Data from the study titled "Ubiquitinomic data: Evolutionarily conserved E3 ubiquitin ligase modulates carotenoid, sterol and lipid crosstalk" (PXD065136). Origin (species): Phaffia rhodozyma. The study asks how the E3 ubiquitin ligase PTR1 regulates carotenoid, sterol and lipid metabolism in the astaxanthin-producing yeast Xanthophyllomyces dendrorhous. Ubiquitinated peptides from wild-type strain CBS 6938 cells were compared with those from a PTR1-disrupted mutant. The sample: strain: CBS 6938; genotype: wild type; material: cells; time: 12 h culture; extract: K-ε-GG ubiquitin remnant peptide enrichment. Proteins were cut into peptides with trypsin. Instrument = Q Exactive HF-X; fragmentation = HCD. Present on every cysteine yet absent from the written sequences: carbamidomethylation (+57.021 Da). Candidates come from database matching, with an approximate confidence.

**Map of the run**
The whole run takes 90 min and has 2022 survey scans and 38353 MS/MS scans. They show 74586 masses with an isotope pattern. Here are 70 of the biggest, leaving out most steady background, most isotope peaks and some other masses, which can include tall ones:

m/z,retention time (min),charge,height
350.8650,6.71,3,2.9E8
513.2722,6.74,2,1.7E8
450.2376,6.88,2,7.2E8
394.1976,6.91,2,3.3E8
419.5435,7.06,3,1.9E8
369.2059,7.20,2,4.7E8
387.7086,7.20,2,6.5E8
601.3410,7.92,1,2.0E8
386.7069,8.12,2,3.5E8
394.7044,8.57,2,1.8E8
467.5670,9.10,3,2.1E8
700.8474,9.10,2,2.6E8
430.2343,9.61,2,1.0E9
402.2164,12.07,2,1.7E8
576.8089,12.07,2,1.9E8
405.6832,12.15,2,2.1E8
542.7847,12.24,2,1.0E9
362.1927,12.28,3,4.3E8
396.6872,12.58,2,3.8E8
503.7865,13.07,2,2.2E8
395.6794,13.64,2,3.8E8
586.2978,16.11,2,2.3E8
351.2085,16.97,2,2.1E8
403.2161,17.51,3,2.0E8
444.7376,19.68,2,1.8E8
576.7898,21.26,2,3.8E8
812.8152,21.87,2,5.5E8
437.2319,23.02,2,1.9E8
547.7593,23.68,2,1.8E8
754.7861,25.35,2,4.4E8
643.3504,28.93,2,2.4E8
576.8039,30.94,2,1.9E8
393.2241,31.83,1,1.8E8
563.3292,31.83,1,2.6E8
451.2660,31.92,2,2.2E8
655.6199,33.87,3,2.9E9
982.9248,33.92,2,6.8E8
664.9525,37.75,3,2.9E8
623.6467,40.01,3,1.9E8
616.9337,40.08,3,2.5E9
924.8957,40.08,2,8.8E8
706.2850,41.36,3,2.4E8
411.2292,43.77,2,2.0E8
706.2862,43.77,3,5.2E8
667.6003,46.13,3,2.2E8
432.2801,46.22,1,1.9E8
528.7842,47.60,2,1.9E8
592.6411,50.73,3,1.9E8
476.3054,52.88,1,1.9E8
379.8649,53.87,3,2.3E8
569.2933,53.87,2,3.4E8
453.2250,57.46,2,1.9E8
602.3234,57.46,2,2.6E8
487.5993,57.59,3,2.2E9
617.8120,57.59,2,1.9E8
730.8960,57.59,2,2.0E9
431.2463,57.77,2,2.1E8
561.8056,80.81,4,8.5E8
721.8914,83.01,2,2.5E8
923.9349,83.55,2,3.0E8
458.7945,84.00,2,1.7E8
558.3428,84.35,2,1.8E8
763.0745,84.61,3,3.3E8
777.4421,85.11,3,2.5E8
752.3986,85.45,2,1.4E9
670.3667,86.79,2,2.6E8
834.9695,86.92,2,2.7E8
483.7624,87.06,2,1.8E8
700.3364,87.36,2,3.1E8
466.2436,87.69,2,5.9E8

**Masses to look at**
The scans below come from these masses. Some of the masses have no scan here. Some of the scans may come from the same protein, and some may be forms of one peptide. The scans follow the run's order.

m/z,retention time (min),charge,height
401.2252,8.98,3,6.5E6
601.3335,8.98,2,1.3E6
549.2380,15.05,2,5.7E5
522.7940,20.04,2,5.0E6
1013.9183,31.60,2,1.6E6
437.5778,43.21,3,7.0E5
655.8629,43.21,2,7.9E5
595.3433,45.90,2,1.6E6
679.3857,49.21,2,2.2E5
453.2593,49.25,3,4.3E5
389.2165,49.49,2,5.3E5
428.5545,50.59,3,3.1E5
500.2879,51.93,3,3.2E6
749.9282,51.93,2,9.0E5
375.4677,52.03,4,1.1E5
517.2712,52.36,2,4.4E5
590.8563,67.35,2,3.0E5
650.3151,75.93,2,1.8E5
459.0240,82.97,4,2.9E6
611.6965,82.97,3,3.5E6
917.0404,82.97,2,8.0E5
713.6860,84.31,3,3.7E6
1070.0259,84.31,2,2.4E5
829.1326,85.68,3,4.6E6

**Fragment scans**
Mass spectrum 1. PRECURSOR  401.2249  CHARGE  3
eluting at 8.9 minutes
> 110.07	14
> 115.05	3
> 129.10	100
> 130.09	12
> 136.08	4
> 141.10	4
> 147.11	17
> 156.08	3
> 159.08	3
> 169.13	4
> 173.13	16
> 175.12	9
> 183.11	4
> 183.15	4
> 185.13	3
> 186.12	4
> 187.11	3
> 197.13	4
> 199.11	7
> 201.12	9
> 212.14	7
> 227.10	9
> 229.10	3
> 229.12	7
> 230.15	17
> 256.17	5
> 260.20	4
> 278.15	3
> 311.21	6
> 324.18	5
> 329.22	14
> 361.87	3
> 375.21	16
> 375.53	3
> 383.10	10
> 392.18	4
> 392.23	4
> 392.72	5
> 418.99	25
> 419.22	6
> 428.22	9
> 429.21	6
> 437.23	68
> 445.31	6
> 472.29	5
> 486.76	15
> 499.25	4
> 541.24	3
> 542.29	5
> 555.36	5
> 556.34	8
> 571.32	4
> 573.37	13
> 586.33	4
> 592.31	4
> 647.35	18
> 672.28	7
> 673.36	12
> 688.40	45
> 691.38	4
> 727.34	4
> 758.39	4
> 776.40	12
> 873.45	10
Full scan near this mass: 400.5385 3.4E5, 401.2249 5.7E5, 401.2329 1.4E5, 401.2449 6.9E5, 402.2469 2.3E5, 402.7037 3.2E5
Call: TKVPEGSKPMK [firm]
Peak identities:
> 110.07	14 n/a
> 115.05	3 n/a
> 129.10	100 y1-H2O
> 130.09	12 y1-NH3
> 136.08	4 n/a
> 141.10	4 n/a
> 147.11	17 y1
> 156.08	3 n/a
> 159.08	3 n/a
> 169.13	4 n/a
> 173.13	16 n/a
> 175.12	9 n/a
> 183.11	4 n/a
> 183.15	4 n/a
> 185.13	3 n/a
> 186.12	4 n/a
> 187.11	3 n/a
> 197.13	4 n/a
> 199.11	7 n/a
> 201.12	9 n/a
> 212.14	7 b2-H2O
> 227.10	9 n/a
> 229.10	3 n/a
> 229.12	7 n/a
> 230.15	17 b2
> 256.17	5 n/a
> 260.20	4 n/a
> 278.15	3 y2
> 311.21	6 b3-H2O
> 324.18	5 y6 2+
> 329.22	14 b3
> 361.87	3 n/a
> 375.21	16 y3
> 375.53	3 n/a
> 383.10	10 n/a
> 392.18	4 n/a
> 392.23	4 n/a
> 392.72	5 n/a
> 418.99	25 n/a
> 419.22	6 n/a
> 428.22	9 y8-H2O 2+
> 429.21	6 n/a
> 437.23	68 y8 2+
> 445.31	6 n/a
> 472.29	5 n/a
> 486.76	15 y9 2+
> 499.25	4 int PEGSK
> 541.24	3 n/a
> 542.29	5 y10-NH3 2+
> 555.36	5 n/a
> 556.34	8 n/a
> 571.32	4 n/a
> 573.37	13 n/a
> 586.33	4 n/a
> 592.31	4 n/a
> 647.35	18 y6
> 672.28	7 n/a
> 673.36	12 n/a
> 688.40	45 n/a
> 691.38	4 n/a
> 727.34	4 n/a
> 758.39	4 y7-H2O
> 776.40	12 y7
> 873.45	10 y8

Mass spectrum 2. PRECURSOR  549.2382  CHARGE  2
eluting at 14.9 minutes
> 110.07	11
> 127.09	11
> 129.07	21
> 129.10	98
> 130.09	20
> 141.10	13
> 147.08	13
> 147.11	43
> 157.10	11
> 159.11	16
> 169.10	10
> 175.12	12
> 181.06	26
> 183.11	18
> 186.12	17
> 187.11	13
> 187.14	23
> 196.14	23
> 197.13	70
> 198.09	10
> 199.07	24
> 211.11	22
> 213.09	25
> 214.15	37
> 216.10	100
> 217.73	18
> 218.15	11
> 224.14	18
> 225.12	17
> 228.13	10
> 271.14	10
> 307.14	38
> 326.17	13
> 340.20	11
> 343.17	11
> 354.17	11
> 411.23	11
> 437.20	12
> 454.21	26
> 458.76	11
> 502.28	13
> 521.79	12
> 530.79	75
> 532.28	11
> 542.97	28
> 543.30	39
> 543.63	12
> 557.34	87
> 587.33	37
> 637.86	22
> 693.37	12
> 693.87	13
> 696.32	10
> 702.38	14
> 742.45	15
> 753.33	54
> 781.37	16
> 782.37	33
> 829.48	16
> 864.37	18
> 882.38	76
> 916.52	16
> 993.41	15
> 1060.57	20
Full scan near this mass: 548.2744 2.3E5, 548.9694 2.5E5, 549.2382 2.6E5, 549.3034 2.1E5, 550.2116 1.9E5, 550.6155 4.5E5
Call: SQEGNQFCK [firm]
Peak identities:
> 110.07	11 n/a
> 127.09	11 n/a
> 129.07	21 n/a
> 129.10	98 y1-H2O
> 130.09	20 y1-NH3
> 141.10	13 n/a
> 147.08	13 n/a
> 147.11	43 y1
> 157.10	11 n/a
> 159.11	16 n/a
> 169.10	10 n/a
> 175.12	12 n/a
> 181.06	26 n/a
> 183.11	18 n/a
> 186.12	17 n/a
> 187.11	13 n/a
> 187.14	23 n/a
> 196.14	23 n/a
> 197.13	70 n/a
> 198.09	10 b2-H2O
> 199.07	24 b2-NH3
> 211.11	22 n/a
> 213.09	25 n/a
> 214.15	37 n/a
> 216.10	100 b2
> 217.73	18 n/a
> 218.15	11 n/a
> 224.14	18 n/a
> 225.12	17 n/a
> 228.13	10 n/a
> 271.14	10 n/a
> 307.14	38 y2
> 326.17	13 n/a
> 340.20	11 n/a
> 343.17	11 n/a
> 354.17	11 n/a
> 411.23	11 n/a
> 437.20	12 n/a
> 454.21	26 y3
> 458.76	11 n/a
> 502.28	13 n/a
> 521.79	12 n/a
> 530.79	75 n/a
> 532.28	11 n/a
> 542.97	28 n/a
> 543.30	39 n/a
> 543.63	12 n/a
> 557.34	87 n/a
> 587.33	37 n/a
> 637.86	22 n/a
> 693.37	12 n/a
> 693.87	13 n/a
> 696.32	10 y5
> 702.38	14 n/a
> 742.45	15 n/a
> 753.33	54 y6
> 781.37	16 n/a
> 782.37	33 n/a
> 829.48	16 n/a
> 864.37	18 y7-H2O
> 882.38	76 y7
> 916.52	16 n/a
> 993.41	15 y8-NH3
> 1060.57	20 n/a

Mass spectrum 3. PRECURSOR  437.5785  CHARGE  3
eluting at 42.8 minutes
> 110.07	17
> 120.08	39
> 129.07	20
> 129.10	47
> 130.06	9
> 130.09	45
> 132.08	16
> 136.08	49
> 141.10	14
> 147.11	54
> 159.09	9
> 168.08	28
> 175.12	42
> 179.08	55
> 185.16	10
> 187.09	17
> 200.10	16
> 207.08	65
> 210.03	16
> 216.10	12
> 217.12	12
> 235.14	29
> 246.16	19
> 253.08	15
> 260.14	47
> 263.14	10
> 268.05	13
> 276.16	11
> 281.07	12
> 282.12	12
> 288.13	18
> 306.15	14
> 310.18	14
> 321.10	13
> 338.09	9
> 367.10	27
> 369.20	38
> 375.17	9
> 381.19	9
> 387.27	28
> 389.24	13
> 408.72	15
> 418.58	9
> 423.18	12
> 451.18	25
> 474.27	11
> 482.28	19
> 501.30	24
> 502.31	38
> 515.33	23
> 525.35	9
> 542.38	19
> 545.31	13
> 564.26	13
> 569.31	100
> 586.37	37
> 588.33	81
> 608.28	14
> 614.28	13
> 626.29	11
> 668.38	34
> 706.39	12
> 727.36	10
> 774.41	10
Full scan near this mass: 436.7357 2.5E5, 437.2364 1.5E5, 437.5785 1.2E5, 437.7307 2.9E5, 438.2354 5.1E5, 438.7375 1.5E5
Call: SGHVGTSVAQLVR [good]
Peak identities:
> 110.07	17 immonium H
> 120.08	39 n/a
> 129.07	20 n/a
> 129.10	47 n/a
> 130.06	9 n/a
> 130.09	45 n/a
> 132.08	16 n/a
> 136.08	49 n/a
> 141.10	14 n/a
> 147.11	54 n/a
> 159.09	9 n/a
> 168.08	28 n/a
> 175.12	42 y1
> 179.08	55 n/a
> 185.16	10 n/a
> 187.09	17 n/a
> 200.10	16 n/a
> 207.08	65 n/a
> 210.03	16 n/a
> 216.10	12 n/a
> 217.12	12 n/a
> 235.14	29 n/a
> 246.16	19 n/a
> 253.08	15 n/a
> 260.14	47 n/a
> 263.14	10 n/a
> 268.05	13 n/a
> 276.16	11 n/a
> 281.07	12 n/a
> 282.12	12 b3
> 288.13	18 n/a
> 306.15	14 n/a
> 310.18	14 n/a
> 321.10	13 n/a
> 338.09	9 n/a
> 367.10	27 n/a
> 369.20	38 n/a
> 375.17	9 n/a
> 381.19	9 b4
> 387.27	28 y3
> 389.24	13 n/a
> 408.72	15 n/a
> 418.58	9 n/a
> 423.18	12 n/a
> 451.18	25 n/a
> 474.27	11 n/a
> 482.28	19 n/a
> 501.30	24 n/a
> 502.31	38 n/a
> 515.33	23 y4
> 525.35	9 n/a
> 542.38	19 n/a
> 545.31	13 n/a
> 564.26	13 n/a
> 569.31	100 n/a
> 586.37	37 y5
> 588.33	81 n/a
> 608.28	14 b7-H2O
> 614.28	13 n/a
> 626.29	11 b7
> 668.38	34 n/a
> 706.39	12 n/a
> 727.36	10 n/a
> 774.41	10 n/a

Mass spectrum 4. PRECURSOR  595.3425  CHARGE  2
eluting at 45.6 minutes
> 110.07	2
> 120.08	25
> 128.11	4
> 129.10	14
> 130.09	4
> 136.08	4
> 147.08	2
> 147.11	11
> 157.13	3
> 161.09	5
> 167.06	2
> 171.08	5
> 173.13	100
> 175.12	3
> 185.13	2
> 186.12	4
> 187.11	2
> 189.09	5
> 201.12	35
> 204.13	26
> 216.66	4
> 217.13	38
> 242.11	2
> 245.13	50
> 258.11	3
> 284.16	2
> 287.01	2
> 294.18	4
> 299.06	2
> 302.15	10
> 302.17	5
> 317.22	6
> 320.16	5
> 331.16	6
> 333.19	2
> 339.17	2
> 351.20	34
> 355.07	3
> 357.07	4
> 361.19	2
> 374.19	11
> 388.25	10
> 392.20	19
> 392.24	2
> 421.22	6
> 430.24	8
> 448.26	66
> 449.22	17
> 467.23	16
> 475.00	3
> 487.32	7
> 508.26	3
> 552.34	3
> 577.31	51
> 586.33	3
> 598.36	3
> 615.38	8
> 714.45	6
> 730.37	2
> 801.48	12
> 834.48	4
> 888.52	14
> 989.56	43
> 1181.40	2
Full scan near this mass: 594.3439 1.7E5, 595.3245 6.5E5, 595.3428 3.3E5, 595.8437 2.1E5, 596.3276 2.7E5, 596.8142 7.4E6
Call: TVTSSVQVAGIK [fair]; TVTSSVQVAIGK [speculative]
Peak identities, taking the likeliest candidate:
> 110.07	2 n/a
> 120.08	25 n/a
> 128.11	4 n/a
> 129.10	14 y1-H2O
> 130.09	4 y1-NH3
> 136.08	4 n/a
> 147.08	2 n/a
> 147.11	11 y1
> 157.13	3 n/a
> 161.09	5 n/a
> 167.06	2 n/a
> 171.08	5 n/a
> 173.13	100 a2
> 175.12	3 n/a
> 185.13	2 n/a
> 186.12	4 n/a
> 187.11	2 n/a
> 189.09	5 n/a
> 201.12	35 b2
> 204.13	26 n/a
> 216.66	4 n/a
> 217.13	38 n/a
> 242.11	2 n/a
> 245.13	50 n/a
> 258.11	3 n/a
> 284.16	2 b3-H2O
> 287.01	2 n/a
> 294.18	4 n/a
> 299.06	2 n/a
> 302.15	10 n/a
> 302.17	5 b3
> 317.22	6 y3
> 320.16	5 n/a
> 331.16	6 n/a
> 333.19	2 n/a
> 339.17	2 n/a
> 351.20	34 n/a
> 355.07	3 n/a
> 357.07	4 n/a
> 361.19	2 n/a
> 374.19	11 n/a
> 388.25	10 y4
> 392.20	19 n/a
> 392.24	2 y8-H2O 2+
> 421.22	6 n/a
> 430.24	8 n/a
> 448.26	66 n/a
> 449.22	17 n/a
> 467.23	16 n/a
> 475.00	3 n/a
> 487.32	7 y5
> 508.26	3 n/a
> 552.34	3 n/a
> 577.31	51 n/a
> 586.33	3 precursor-H2O 2+
> 598.36	3 y6-NH3
> 615.38	8 y6
> 714.45	6 y7
> 730.37	2 n/a
> 801.48	12 y8
> 834.48	4 n/a
> 888.52	14 y9
> 989.56	43 y10
> 1181.40	2 n/a

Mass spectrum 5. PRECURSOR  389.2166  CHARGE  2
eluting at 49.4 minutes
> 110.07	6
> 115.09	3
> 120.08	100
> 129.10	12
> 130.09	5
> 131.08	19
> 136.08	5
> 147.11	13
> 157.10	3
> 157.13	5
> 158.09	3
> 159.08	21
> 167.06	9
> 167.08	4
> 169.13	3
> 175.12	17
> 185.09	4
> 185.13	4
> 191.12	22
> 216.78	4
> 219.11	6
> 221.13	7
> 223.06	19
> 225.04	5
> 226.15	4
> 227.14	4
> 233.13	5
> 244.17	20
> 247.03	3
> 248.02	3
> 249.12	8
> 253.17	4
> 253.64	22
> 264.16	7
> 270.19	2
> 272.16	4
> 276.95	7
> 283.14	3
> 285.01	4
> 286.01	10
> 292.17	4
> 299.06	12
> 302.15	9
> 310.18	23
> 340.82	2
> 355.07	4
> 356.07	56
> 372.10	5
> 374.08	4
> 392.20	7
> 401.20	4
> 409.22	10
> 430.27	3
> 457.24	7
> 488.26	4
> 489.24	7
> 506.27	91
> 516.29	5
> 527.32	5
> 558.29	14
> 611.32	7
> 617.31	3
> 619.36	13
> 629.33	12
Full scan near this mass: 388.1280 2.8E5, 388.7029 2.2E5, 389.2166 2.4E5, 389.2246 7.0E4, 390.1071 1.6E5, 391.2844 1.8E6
Call: SALPSFR [good]
Peak identities:
> 110.07	6 n/a
> 115.09	3 n/a
> 120.08	100 immonium F
> 129.10	12 n/a
> 130.09	5 n/a
> 131.08	19 a2
> 136.08	5 n/a
> 147.11	13 n/a
> 157.10	3 int PS-CO
> 157.13	5 int AL-CO
> 158.09	3 y1-NH3
> 159.08	21 b2
> 167.06	9 n/a
> 167.08	4 int PS-H2O
> 169.13	3 n/a
> 175.12	17 y1
> 185.09	4 int PS
> 185.13	4 int AL
> 191.12	22 n/a
> 216.78	4 n/a
> 219.11	6 n/a
> 221.13	7 n/a
> 223.06	19 n/a
> 225.04	5 n/a
> 226.15	4 n/a
> 227.14	4 n/a
> 233.13	5 n/a
> 244.17	20 a3
> 247.03	3 n/a
> 248.02	3 n/a
> 249.12	8 n/a
> 253.17	4 n/a
> 253.64	22 y4 2+
> 264.16	7 n/a
> 270.19	2 n/a
> 272.16	4 b3
> 276.95	7 n/a
> 283.14	3 n/a
> 285.01	4 n/a
> 286.01	10 n/a
> 292.17	4 n/a
> 299.06	12 n/a
> 302.15	9 n/a
> 310.18	23 n/a
> 340.82	2 n/a
> 355.07	4 n/a
> 356.07	56 n/a
> 372.10	5 n/a
> 374.08	4 n/a
> 392.20	7 y3-NH3
> 401.20	4 n/a
> 409.22	10 y3
> 430.27	3 n/a
> 457.24	7 n/a
> 488.26	4 y4-H2O
> 489.24	7 y4-NH3
> 506.27	91 y4
> 516.29	5 n/a
> 527.32	5 n/a
> 558.29	14 n/a
> 611.32	7 n/a
> 617.31	3 n/a
> 619.36	13 y5
> 629.33	12 n/a

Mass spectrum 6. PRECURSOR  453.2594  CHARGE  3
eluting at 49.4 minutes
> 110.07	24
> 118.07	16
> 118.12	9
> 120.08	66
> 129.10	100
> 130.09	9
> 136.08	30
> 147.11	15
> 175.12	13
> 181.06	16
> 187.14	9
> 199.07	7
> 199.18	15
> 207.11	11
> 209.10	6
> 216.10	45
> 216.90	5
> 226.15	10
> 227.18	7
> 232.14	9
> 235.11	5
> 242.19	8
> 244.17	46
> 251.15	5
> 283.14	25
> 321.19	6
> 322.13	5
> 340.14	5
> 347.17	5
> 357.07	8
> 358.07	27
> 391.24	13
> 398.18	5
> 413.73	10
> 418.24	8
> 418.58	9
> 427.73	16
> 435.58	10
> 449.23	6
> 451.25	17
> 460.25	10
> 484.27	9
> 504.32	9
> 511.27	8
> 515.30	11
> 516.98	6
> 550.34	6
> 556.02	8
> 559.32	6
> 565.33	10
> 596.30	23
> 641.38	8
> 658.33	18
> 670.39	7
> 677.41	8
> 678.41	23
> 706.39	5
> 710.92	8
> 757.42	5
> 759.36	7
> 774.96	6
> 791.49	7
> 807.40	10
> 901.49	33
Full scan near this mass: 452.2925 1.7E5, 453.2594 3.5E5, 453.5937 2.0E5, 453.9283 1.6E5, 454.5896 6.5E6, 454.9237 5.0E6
Call: SQLKPYHLFPK [firm]
Peak identities:
> 110.07	24 immonium H
> 118.07	16 n/a
> 118.12	9 n/a
> 120.08	66 immonium F
> 129.10	100 y1-H2O
> 130.09	9 y1-NH3
> 136.08	30 immonium Y
> 147.11	15 y1
> 175.12	13 n/a
> 181.06	16 n/a
> 187.14	9 n/a
> 199.07	7 b2-NH3
> 199.18	15 n/a
> 207.11	11 n/a
> 209.10	6 n/a
> 216.10	45 b2
> 216.90	5 n/a
> 226.15	10 y2-H2O
> 227.18	7 n/a
> 232.14	9 n/a
> 235.11	5 n/a
> 242.19	8 int LK
> 244.17	46 y2
> 251.15	5 int HL
> 283.14	25 n/a
> 321.19	6 y5 2+
> 322.13	5 n/a
> 340.14	5 n/a
> 347.17	5 n/a
> 357.07	8 n/a
> 358.07	27 n/a
> 391.24	13 y3
> 398.18	5 int PYH
> 413.73	10 n/a
> 418.24	8 n/a
> 418.58	9 n/a
> 427.73	16 b7 2+
> 435.58	10 n/a
> 449.23	6 n/a
> 451.25	17 y7 2+
> 460.25	10 n/a
> 484.27	9 b8 2+
> 504.32	9 y4
> 511.27	8 int PYHL
> 515.30	11 y8 2+
> 516.98	6 n/a
> 550.34	6 n/a
> 556.02	8 n/a
> 559.32	6 n/a
> 565.33	10 n/a
> 596.30	23 n/a
> 641.38	8 y5
> 658.33	18 int PYHLF
> 670.39	7 n/a
> 677.41	8 n/a
> 678.41	23 n/a
> 706.39	5 n/a
> 710.92	8 n/a
> 757.42	5 n/a
> 759.36	7 n/a
> 774.96	6 n/a
> 791.49	7 n/a
> 807.40	10 n/a
> 901.49	33 y7

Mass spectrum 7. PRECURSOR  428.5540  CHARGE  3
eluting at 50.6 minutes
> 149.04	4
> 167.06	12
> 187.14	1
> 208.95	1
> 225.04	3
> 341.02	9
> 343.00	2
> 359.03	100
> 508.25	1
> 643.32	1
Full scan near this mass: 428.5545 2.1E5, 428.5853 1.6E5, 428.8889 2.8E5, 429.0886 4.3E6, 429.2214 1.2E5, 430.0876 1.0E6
Call: NVGHAPSLGEFR [tentative]
Peak identities:
> 149.04	4 n/a
> 167.06	12 n/a
> 187.14	1 n/a
> 208.95	1 n/a
> 225.04	3 n/a
> 341.02	9 n/a
> 343.00	2 n/a
> 359.03	100 n/a
> 508.25	1 y4
> 643.32	1 n/a

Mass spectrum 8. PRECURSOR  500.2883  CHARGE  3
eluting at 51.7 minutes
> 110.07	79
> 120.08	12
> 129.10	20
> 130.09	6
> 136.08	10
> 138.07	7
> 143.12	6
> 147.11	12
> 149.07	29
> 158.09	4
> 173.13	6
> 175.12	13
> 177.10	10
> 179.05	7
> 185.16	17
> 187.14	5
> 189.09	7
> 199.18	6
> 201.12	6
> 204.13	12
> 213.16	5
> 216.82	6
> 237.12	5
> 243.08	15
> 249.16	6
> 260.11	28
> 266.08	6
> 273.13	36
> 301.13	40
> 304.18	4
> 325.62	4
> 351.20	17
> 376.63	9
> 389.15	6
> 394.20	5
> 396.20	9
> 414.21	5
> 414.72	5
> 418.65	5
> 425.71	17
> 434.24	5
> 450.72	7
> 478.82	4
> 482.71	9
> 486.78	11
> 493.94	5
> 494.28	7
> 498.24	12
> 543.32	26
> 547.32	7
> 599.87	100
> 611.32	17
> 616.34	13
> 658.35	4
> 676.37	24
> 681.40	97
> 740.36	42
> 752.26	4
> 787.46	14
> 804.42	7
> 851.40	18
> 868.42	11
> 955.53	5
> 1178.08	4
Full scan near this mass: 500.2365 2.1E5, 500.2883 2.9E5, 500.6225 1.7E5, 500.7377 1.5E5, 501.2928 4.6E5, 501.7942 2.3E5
Call: HYIISIRPTGVSR [good]
Peak identities:
> 110.07	79 immonium H
> 120.08	12 n/a
> 129.10	20 n/a
> 130.09	6 n/a
> 136.08	10 immonium Y
> 138.07	7 n/a
> 143.12	6 n/a
> 147.11	12 n/a
> 149.07	29 n/a
> 158.09	4 y1-NH3
> 173.13	6 int IS-CO
> 175.12	13 y1
> 177.10	10 n/a
> 179.05	7 n/a
> 185.16	17 n/a
> 187.14	5 n/a
> 189.09	7 n/a
> 199.18	6 n/a
> 201.12	6 int IS
> 204.13	12 n/a
> 213.16	5 n/a
> 216.82	6 n/a
> 237.12	5 n/a
> 243.08	15 n/a
> 249.16	6 n/a
> 260.11	28 n/a
> 266.08	6 n/a
> 273.13	36 a2
> 301.13	40 b2
> 304.18	4 n/a
> 325.62	4 n/a
> 351.20	17 n/a
> 376.63	9 n/a
> 389.15	6 n/a
> 394.20	5 n/a
> 396.20	9 b3-H2O
> 414.21	5 b3
> 414.72	5 n/a
> 418.65	5 n/a
> 425.71	17 n/a
> 434.24	5 n/a
> 450.72	7 n/a
> 478.82	4 n/a
> 482.71	9 n/a
> 486.78	11 y9 2+
> 493.94	5 n/a
> 494.28	7 precursor-H2O 3+
> 498.24	12 n/a
> 543.32	26 y10 2+
> 547.32	7 n/a
> 599.87	100 y11 2+
> 611.32	17 n/a
> 616.34	13 y6
> 658.35	4 n/a
> 676.37	24 n/a
> 681.40	97 y12 2+
> 740.36	42 n/a
> 752.26	4 n/a
> 787.46	14 n/a
> 804.42	7 n/a
> 851.40	18 n/a
> 868.42	11 n/a
> 955.53	5 y9-NH3
> 1178.08	4 n/a
Probable second peptide in the scan: MQELM(ox)FGK (2+), giving y1 147.11, y2 204.13, b2 260.11, y3 351.20, b3 389.15, y4 498.24, y5 611.32, y6 740.36, y7 868.42

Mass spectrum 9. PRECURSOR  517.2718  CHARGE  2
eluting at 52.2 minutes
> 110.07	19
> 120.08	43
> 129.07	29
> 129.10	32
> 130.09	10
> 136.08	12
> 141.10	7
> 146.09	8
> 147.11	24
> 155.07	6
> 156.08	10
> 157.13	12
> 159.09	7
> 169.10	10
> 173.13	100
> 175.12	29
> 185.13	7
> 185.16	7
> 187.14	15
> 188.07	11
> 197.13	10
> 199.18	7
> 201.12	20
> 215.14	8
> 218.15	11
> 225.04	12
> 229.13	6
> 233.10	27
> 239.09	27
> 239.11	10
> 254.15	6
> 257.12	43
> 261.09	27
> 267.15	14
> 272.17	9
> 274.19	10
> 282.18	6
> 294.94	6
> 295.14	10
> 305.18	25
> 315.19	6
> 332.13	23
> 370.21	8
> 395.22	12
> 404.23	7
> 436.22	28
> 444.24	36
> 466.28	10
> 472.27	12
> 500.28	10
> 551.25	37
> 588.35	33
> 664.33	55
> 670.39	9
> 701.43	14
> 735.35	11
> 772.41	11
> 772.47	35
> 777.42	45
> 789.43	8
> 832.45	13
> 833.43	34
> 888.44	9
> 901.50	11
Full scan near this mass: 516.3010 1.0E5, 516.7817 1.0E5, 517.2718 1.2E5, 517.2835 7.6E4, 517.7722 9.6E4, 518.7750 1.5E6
Call: GAQLLDMSAK [firm]
Peak identities:
> 110.07	19 n/a
> 120.08	43 n/a
> 129.07	29 b2
> 129.10	32 y1-H2O
> 130.09	10 y1-NH3
> 136.08	12 n/a
> 141.10	7 n/a
> 146.09	8 n/a
> 147.11	24 y1
> 155.07	6 n/a
> 156.08	10 n/a
> 157.13	12 n/a
> 159.09	7 n/a
> 169.10	10 n/a
> 173.13	100 n/a
> 175.12	29 n/a
> 185.13	7 n/a
> 185.16	7 n/a
> 187.14	15 n/a
> 188.07	11 n/a
> 197.13	10 n/a
> 199.18	7 n/a
> 201.12	20 y2-NH3
> 215.14	8 n/a
> 218.15	11 y2
> 225.04	12 n/a
> 229.13	6 a3
> 233.10	27 n/a
> 239.09	27 n/a
> 239.11	10 b3-H2O
> 254.15	6 n/a
> 257.12	43 b3
> 261.09	27 n/a
> 267.15	14 n/a
> 272.17	9 n/a
> 274.19	10 n/a
> 282.18	6 n/a
> 294.94	6 n/a
> 295.14	10 n/a
> 305.18	25 y3
> 315.19	6 n/a
> 332.13	23 n/a
> 370.21	8 b4
> 395.22	12 n/a
> 404.23	7 n/a
> 436.22	28 y4
> 444.24	36 y8-H2O 2+
> 466.28	10 n/a
> 472.27	12 n/a
> 500.28	10 n/a
> 551.25	37 y5
> 588.35	33 n/a
> 664.33	55 y6
> 670.39	9 n/a
> 701.43	14 n/a
> 735.35	11 n/a
> 772.41	11 n/a
> 772.47	35 n/a
> 777.42	45 y7
> 789.43	8 n/a
> 832.45	13 n/a
> 833.43	34 n/a
> 888.44	9 y8-NH3
> 901.50	11 n/a

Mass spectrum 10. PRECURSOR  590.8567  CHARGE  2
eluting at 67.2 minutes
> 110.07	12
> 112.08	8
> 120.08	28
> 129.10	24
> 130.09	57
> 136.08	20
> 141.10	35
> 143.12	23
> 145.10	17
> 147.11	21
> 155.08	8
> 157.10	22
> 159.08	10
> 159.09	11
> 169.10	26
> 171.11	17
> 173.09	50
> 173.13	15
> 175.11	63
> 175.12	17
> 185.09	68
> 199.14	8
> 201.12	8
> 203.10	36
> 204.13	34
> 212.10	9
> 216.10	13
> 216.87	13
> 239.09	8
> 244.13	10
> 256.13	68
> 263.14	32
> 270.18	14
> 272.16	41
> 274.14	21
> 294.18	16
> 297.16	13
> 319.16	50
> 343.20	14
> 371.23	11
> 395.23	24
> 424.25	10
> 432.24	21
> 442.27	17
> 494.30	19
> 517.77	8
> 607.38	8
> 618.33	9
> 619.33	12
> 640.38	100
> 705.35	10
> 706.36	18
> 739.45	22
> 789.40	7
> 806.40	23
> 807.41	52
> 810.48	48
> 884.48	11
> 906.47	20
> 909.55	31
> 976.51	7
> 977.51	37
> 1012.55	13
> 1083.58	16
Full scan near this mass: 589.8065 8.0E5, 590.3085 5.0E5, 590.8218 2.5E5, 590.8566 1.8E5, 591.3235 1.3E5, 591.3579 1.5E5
Call: TAVVAVPALSPR [firm]
Peak identities:
> 110.07	12 n/a
> 112.08	8 n/a
> 120.08	28 n/a
> 129.10	24 n/a
> 130.09	57 n/a
> 136.08	20 n/a
> 141.10	35 n/a
> 143.12	23 n/a
> 145.10	17 a2
> 147.11	21 n/a
> 155.08	8 b2-H2O
> 157.10	22 n/a
> 159.08	10 n/a
> 159.09	11 n/a
> 169.10	26 n/a
> 171.11	17 n/a
> 173.09	50 b2
> 173.13	15 n/a
> 175.11	63 n/a
> 175.12	17 y1
> 185.09	68 n/a
> 199.14	8 n/a
> 201.12	8 n/a
> 203.10	36 n/a
> 204.13	34 n/a
> 212.10	9 n/a
> 216.10	13 n/a
> 216.87	13 n/a
> 239.09	8 n/a
> 244.13	10 n/a
> 256.13	68 n/a
> 263.14	32 n/a
> 270.18	14 int AVV
> 272.16	41 b3
> 274.14	21 n/a
> 294.18	16 n/a
> 297.16	13 n/a
> 319.16	50 n/a
> 343.20	14 n/a
> 371.23	11 b4
> 395.23	24 n/a
> 424.25	10 b5-H2O
> 432.24	21 n/a
> 442.27	17 b5
> 494.30	19 n/a
> 517.77	8 n/a
> 607.38	8 n/a
> 618.33	9 n/a
> 619.33	12 n/a
> 640.38	100 y6
> 705.35	10 n/a
> 706.36	18 n/a
> 739.45	22 y7
> 789.40	7 n/a
> 806.40	23 n/a
> 807.41	52 n/a
> 810.48	48 y8
> 884.48	11 n/a
> 906.47	20 n/a
> 909.55	31 n/a
> 976.51	7 n/a
> 977.51	37 n/a
> 1012.55	13 n/a
> 1083.58	16 n/a
Probable second peptide in the scan: PAQNYIVTFK (2+), giving y1 147.11, b2 169.10, y2 294.18, b3 297.16, y3 395.23, y4 494.30, y5 607.38, y7 884.48, y8 1012.55, y9 1083.58

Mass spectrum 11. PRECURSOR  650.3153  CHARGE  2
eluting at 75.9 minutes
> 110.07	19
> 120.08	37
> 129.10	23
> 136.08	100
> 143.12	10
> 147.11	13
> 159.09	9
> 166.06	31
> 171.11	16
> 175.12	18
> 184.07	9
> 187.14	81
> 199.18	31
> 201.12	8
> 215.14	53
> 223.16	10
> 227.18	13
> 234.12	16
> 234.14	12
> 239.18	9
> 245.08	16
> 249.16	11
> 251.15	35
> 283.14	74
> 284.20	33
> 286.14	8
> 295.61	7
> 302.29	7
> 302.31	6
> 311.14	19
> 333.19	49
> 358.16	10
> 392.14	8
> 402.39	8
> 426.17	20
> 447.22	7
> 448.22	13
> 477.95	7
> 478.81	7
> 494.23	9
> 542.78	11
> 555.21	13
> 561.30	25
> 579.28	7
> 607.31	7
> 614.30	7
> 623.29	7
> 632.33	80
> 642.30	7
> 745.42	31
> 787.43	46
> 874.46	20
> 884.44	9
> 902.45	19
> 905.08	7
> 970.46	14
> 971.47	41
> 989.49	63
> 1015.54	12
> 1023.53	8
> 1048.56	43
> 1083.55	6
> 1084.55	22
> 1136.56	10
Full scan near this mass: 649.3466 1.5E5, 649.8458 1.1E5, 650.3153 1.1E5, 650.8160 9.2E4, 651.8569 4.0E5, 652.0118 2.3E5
Call: YFDEIALDTGR [firm]
Peak identities:
> 110.07	19 n/a
> 120.08	37 immonium F
> 129.10	23 n/a
> 136.08	100 immonium Y
> 143.12	10 n/a
> 147.11	13 n/a
> 159.09	9 n/a
> 166.06	31 n/a
> 171.11	16 n/a
> 175.12	18 y1
> 184.07	9 n/a
> 187.14	81 n/a
> 199.18	31 n/a
> 201.12	8 n/a
> 215.14	53 n/a
> 223.16	10 n/a
> 227.18	13 n/a
> 234.12	16 n/a
> 234.14	12 n/a
> 239.18	9 n/a
> 245.08	16 int DE
> 249.16	11 n/a
> 251.15	35 n/a
> 283.14	74 a2
> 284.20	33 n/a
> 286.14	8 n/a
> 295.61	7 n/a
> 302.29	7 n/a
> 302.31	6 n/a
> 311.14	19 b2
> 333.19	49 y3
> 358.16	10 int DEI
> 392.14	8 int FDE
> 402.39	8 n/a
> 426.17	20 b3
> 447.22	7 n/a
> 448.22	13 y4
> 477.95	7 n/a
> 478.81	7 n/a
> 494.23	9 n/a
> 542.78	11 n/a
> 555.21	13 b4
> 561.30	25 y5
> 579.28	7 n/a
> 607.31	7 n/a
> 614.30	7 n/a
> 623.29	7 n/a
> 632.33	80 y6
> 642.30	7 n/a
> 745.42	31 y7
> 787.43	46 n/a
> 874.46	20 y8
> 884.44	9 n/a
> 902.45	19 n/a
> 905.08	7 n/a
> 970.46	14 n/a
> 971.47	41 n/a
> 989.49	63 y9
> 1015.54	12 n/a
> 1023.53	8 n/a
> 1048.56	43 n/a
> 1083.55	6 n/a
> 1084.55	22 n/a
> 1136.56	10 y10
Probable second peptide in the scan: GLLLDPTNTNLK (2+), giving y1 147.11, b2 171.11, b3 284.20, y7 787.43, y8 902.45, y9 1015.54

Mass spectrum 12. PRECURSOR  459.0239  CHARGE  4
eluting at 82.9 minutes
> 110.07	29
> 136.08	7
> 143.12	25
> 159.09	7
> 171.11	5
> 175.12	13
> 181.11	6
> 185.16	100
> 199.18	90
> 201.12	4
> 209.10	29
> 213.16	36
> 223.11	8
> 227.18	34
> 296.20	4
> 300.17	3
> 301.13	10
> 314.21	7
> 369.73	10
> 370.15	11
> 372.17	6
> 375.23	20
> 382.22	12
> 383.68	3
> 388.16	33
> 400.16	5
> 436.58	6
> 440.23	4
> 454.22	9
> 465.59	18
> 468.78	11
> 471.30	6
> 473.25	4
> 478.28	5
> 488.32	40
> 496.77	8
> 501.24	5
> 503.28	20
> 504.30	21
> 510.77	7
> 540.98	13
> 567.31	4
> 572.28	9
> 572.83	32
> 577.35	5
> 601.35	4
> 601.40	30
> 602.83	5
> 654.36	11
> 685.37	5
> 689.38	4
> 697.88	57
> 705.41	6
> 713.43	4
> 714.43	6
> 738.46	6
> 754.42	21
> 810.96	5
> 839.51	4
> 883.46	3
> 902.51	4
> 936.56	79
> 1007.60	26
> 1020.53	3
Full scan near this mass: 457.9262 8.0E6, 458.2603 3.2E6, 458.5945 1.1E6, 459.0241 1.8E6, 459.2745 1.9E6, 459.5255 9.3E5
Call: VLLISYHAPTHLISIR [firm]
Peak identities:
> 110.07	29 immonium H
> 136.08	7 immonium Y
> 143.12	25 n/a
> 159.09	7 n/a
> 171.11	5 n/a
> 175.12	13 y1
> 181.11	6 int HA-CO
> 185.16	100 a2
> 199.18	90 int LL-CO
> 201.12	4 int IS
> 209.10	29 int HA
> 213.16	36 b2
> 223.11	8 n/a
> 227.18	34 int LL
> 296.20	4 int LIS-H2O
> 300.17	3 n/a
> 301.13	10 int YH
> 314.21	7 int LIS
> 369.73	10 y6 2+
> 370.15	11 int SYH-H2O
> 372.17	6 int YHA
> 375.23	20 y3
> 382.22	12 y10 3+
> 383.68	3 n/a
> 388.16	33 int SYH
> 400.16	5 n/a
> 436.58	6 y11 3+
> 440.23	4 n/a
> 454.22	9 n/a
> 465.59	18 y12 3+
> 468.78	11 y8 2+
> 471.30	6 n/a
> 473.25	4 n/a
> 478.28	5 n/a
> 488.32	40 y4
> 496.77	8 n/a
> 501.24	5 int ISYH
> 503.28	20 y13 3+
> 504.30	21 y9 2+
> 510.77	7 n/a
> 540.98	13 y14 3+
> 567.31	4 n/a
> 572.28	9 n/a
> 572.83	32 y10 2+
> 577.35	5 n/a
> 601.35	4 n/a
> 601.40	30 y5
> 602.83	5 n/a
> 654.36	11 y11 2+
> 685.37	5 n/a
> 689.38	4 n/a
> 697.88	57 y12 2+
> 705.41	6 n/a
> 713.43	4 n/a
> 714.43	6 n/a
> 738.46	6 y6
> 754.42	21 y13 2+
> 810.96	5 y14 2+
> 839.51	4 y7
> 883.46	3 n/a
> 902.51	4 n/a
> 936.56	79 y8
> 1007.60	26 y9
> 1020.53	3 n/a

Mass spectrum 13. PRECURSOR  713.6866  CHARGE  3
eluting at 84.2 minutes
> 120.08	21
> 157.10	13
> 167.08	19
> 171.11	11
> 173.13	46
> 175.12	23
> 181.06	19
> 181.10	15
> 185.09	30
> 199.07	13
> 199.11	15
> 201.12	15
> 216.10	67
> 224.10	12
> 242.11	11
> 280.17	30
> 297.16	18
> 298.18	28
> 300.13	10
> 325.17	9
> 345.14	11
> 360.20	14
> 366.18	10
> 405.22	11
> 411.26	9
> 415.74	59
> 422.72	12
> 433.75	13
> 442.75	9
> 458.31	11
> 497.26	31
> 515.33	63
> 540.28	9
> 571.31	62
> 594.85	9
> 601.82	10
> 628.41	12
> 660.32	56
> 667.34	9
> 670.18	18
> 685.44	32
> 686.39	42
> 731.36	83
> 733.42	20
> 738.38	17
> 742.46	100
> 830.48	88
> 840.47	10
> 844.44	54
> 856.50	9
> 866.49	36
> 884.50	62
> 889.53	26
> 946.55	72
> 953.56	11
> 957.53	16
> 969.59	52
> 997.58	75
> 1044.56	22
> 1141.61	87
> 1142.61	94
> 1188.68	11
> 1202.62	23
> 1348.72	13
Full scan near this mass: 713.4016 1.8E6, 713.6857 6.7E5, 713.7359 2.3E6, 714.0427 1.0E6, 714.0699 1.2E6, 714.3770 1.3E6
Compared with scan 2, this peptide measures about 1041.58 Da heavier. Recurring here: that scan's b2. Shifted by that mass: that scan's y1 to 1188.68 (y11 here), y2 to 1348.72 (y12 here).
Call: SQEGNQFCK(gg)GFGGIGGLLR [firm]
Peak identities:
> 120.08	21 immonium F
> 157.10	13 n/a
> 167.08	19 n/a
> 171.11	11 n/a
> 173.13	46 n/a
> 175.12	23 y1
> 181.06	19 n/a
> 181.10	15 n/a
> 185.09	30 n/a
> 199.07	13 b2-NH3
> 199.11	15 n/a
> 201.12	15 n/a
> 216.10	67 b2
> 224.10	12 n/a
> 242.11	11 n/a
> 280.17	30 n/a
> 297.16	18 n/a
> 298.18	28 n/a
> 300.13	10 int GNQ
> 325.17	9 n/a
> 345.14	11 b3
> 360.20	14 n/a
> 366.18	10 n/a
> 405.22	11 n/a
> 411.26	9 n/a
> 415.74	59 n/a
> 422.72	12 n/a
> 433.75	13 n/a
> 442.75	9 n/a
> 458.31	11 y4
> 497.26	31 n/a
> 515.33	63 y5
> 540.28	9 n/a
> 571.31	62 n/a
> 594.85	9 y11 2+
> 601.82	10 n/a
> 628.41	12 y6
> 660.32	56 n/a
> 667.34	9 n/a
> 670.18	18 n/a
> 685.44	32 y7
> 686.39	42 n/a
> 731.36	83 n/a
> 733.42	20 n/a
> 738.38	17 n/a
> 742.46	100 y8
> 830.48	88 n/a
> 840.47	10 n/a
> 844.44	54 n/a
> 856.50	9 n/a
> 866.49	36 n/a
> 884.50	62 n/a
> 889.53	26 y9
> 946.55	72 y10
> 953.56	11 n/a
> 957.53	16 n/a
> 969.59	52 n/a
> 997.58	75 n/a
> 1044.56	22 n/a
> 1141.61	87 n/a
> 1142.61	94 n/a
> 1188.68	11 y11
> 1202.62	23 n/a
> 1348.72	13 y12
Probable second peptide in the scan: SIPTPAQTAAPSGMPPFTQLK (3+), giving b2 201.12, b3 298.18, y6 733.42, y7 830.48, y11 1202.62

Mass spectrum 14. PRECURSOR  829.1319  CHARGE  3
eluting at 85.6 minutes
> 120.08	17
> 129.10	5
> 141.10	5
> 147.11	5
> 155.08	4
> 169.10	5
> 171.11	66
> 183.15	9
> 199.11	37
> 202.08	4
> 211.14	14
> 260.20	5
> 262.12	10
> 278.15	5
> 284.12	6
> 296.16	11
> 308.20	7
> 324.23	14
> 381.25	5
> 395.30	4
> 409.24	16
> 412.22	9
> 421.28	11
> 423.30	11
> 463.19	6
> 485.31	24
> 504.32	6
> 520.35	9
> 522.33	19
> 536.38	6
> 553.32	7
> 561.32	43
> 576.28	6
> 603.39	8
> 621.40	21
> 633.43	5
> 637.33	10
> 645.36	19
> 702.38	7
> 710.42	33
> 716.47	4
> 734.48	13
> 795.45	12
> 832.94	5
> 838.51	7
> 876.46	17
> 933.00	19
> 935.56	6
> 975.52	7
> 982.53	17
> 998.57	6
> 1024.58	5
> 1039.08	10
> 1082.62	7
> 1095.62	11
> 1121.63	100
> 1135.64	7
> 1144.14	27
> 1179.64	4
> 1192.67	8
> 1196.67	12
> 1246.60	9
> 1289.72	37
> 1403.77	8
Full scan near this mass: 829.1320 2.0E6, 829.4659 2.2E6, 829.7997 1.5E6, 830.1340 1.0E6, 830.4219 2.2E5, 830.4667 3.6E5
Call: TPPLLVLSNFNPAPGEKPQPQLK [firm]
Peak identities:
> 120.08	17 immonium F
> 129.10	5 y1-H2O
> 141.10	5 int PA-CO
> 147.11	5 y1
> 155.08	4 int PG
> 169.10	5 int PA
> 171.11	66 a2
> 183.15	9 int PL-CO
> 199.11	37 b2
> 202.08	4 int SN
> 211.14	14 int PL
> 260.20	5 y2
> 262.12	10 int NF
> 278.15	5 b3-H2O
> 284.12	6 int PGE
> 296.16	11 b3
> 308.20	7 int PPL
> 324.23	14 int PLL
> 381.25	5 a4
> 395.30	4 n/a
> 409.24	16 b4
> 412.22	9 int PGEK
> 421.28	11 int PPLL
> 423.30	11 int PLLV
> 463.19	6 int SNFN
> 485.31	24 y4
> 504.32	6 b5-H2O
> 520.35	9 int PPLLV
> 522.33	19 b5
> 536.38	6 int PLLVL
> 553.32	7 n/a
> 561.32	43 y10 2+
> 576.28	6 n/a
> 603.39	8 b6-H2O
> 621.40	21 b6
> 633.43	5 int PPLLVL
> 637.33	10 int PGEKPQ
> 645.36	19 y12 2+
> 702.38	7 y13 2+
> 710.42	33 y6
> 716.47	4 b7-H2O
> 734.48	13 b7
> 795.45	12 y22 3+
> 832.94	5 y15 2+
> 838.51	7 y7
> 876.46	17 y16 2+
> 933.00	19 y17 2+
> 935.56	6 b9
> 975.52	7 n/a
> 982.53	17 y18 2+
> 998.57	6 n/a
> 1024.58	5 y9
> 1039.08	10 y19 2+
> 1082.62	7 b10
> 1095.62	11 y20 2+
> 1121.63	100 y10
> 1135.64	7 y21-NH3 2+
> 1144.14	27 y21 2+
> 1179.64	4 b11-NH3
> 1192.67	8 y11
> 1196.67	12 b11
> 1246.60	9 n/a
> 1289.72	37 y12
> 1403.77	8 y13

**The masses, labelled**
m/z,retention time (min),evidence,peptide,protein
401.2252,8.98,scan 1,TKVPEGSKPMK,Ribosomal protein L10/acidic P0 (A0A0F7SZ16)
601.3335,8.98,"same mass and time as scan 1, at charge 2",TKVPEGSKPMK,Ribosomal protein L10/acidic P0 (A0A0F7SZ16)
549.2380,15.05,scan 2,SQEGNQFCK,Peptide chain release factor erf arf subunit 1 (A0A0F7SI47)
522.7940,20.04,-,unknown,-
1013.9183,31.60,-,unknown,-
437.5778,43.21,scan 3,SGHVGTSVAQLVR,RNA-binding protein required for 60S ribosomal subunit biogenesis (A0A0F7SNL9)
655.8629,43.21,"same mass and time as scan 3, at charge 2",SGHVGTSVAQLVR,RNA-binding protein required for 60S ribosomal subunit biogenesis (A0A0F7SNL9)
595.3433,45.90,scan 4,TVTSSVQVAGIK (uncertain),"5' nucleotidase (A0A0F7SRF0), if the peptide is right"
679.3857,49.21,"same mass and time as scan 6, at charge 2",SQLKPYHLFPK,5' nucleotidase (A0A0F7SRF0)
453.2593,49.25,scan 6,SQLKPYHLFPK,5' nucleotidase (A0A0F7SRF0)
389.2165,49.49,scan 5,SALPSFR,RNA-binding protein required for 60S ribosomal subunit biogenesis (A0A0F7SNL9)
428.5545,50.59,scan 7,NVGHAPSLGEFR (uncertain),"RNA-binding protein required for 60S ribosomal subunit biogenesis (A0A0F7SNL9), if the peptide is right"
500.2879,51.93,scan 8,HYIISIRPTGVSR,RNA-binding protein required for 60S ribosomal subunit biogenesis (A0A0F7SNL9)
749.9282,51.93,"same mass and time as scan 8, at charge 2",HYIISIRPTGVSR,RNA-binding protein required for 60S ribosomal subunit biogenesis (A0A0F7SNL9)
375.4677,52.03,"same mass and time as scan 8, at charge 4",HYIISIRPTGVSR,RNA-binding protein required for 60S ribosomal subunit biogenesis (A0A0F7SNL9)
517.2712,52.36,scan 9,GAQLLDMSAK,Ribosomal protein L10/acidic P0 (A0A0F7SZ16)
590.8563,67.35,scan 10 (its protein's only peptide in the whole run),TAVVAVPALSPR,Uncharacterized conserved protein (A0A0F7SJH1) (rests on one peptide)
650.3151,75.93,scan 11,YFDEIALDTGR,Peptide chain release factor erf arf subunit 1 (A0A0F7SI47)
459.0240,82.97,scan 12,VLLISYHAPTHLISIR,RNA-binding protein required for 60S ribosomal subunit biogenesis (A0A0F7SNL9)
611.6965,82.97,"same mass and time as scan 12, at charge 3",VLLISYHAPTHLISIR,RNA-binding protein required for 60S ribosomal subunit biogenesis (A0A0F7SNL9)
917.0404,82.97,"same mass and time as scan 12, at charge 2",VLLISYHAPTHLISIR,RNA-binding protein required for 60S ribosomal subunit biogenesis (A0A0F7SNL9)
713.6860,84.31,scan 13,SQEGNQFCK(gg)GFGGIGGLLR,Peptide chain release factor erf arf subunit 1 (A0A0F7SI47)
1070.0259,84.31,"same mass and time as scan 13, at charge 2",SQEGNQFCK(gg)GFGGIGGLLR,Peptide chain release factor erf arf subunit 1 (A0A0F7SI47)
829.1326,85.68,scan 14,TPPLLVLSNFNPAPGEKPQPQLK,RNA-binding protein required for 60S ribosomal subunit biogenesis (A0A0F7SNL9)

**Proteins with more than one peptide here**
- Scans 1 and 9: 2 peptides of Ribosomal protein L10/acidic P0 (A0A0F7SZ16, Phaffia rhodozyma). These scans cover residues 9-18 and 89-99 of its 270 residues.
- Scans 2, 11 and 13: 3 peptides of Peptide chain release factor erf arf subunit 1 (A0A0F7SI47, Phaffia rhodozyma). These scans cover residues 274-284 and 380-398 of its 428 residues.
- Scans 3, 5, 8, 12 and 14: 5 peptides of RNA-binding protein required for 60S ribosomal subunit biogenesis (A0A0F7SNL9, Phaffia rhodozyma). These scans cover residues 32-44, 138-160, 178-184 and 186-214 of its 522 residues. Scan 7 may belong here too.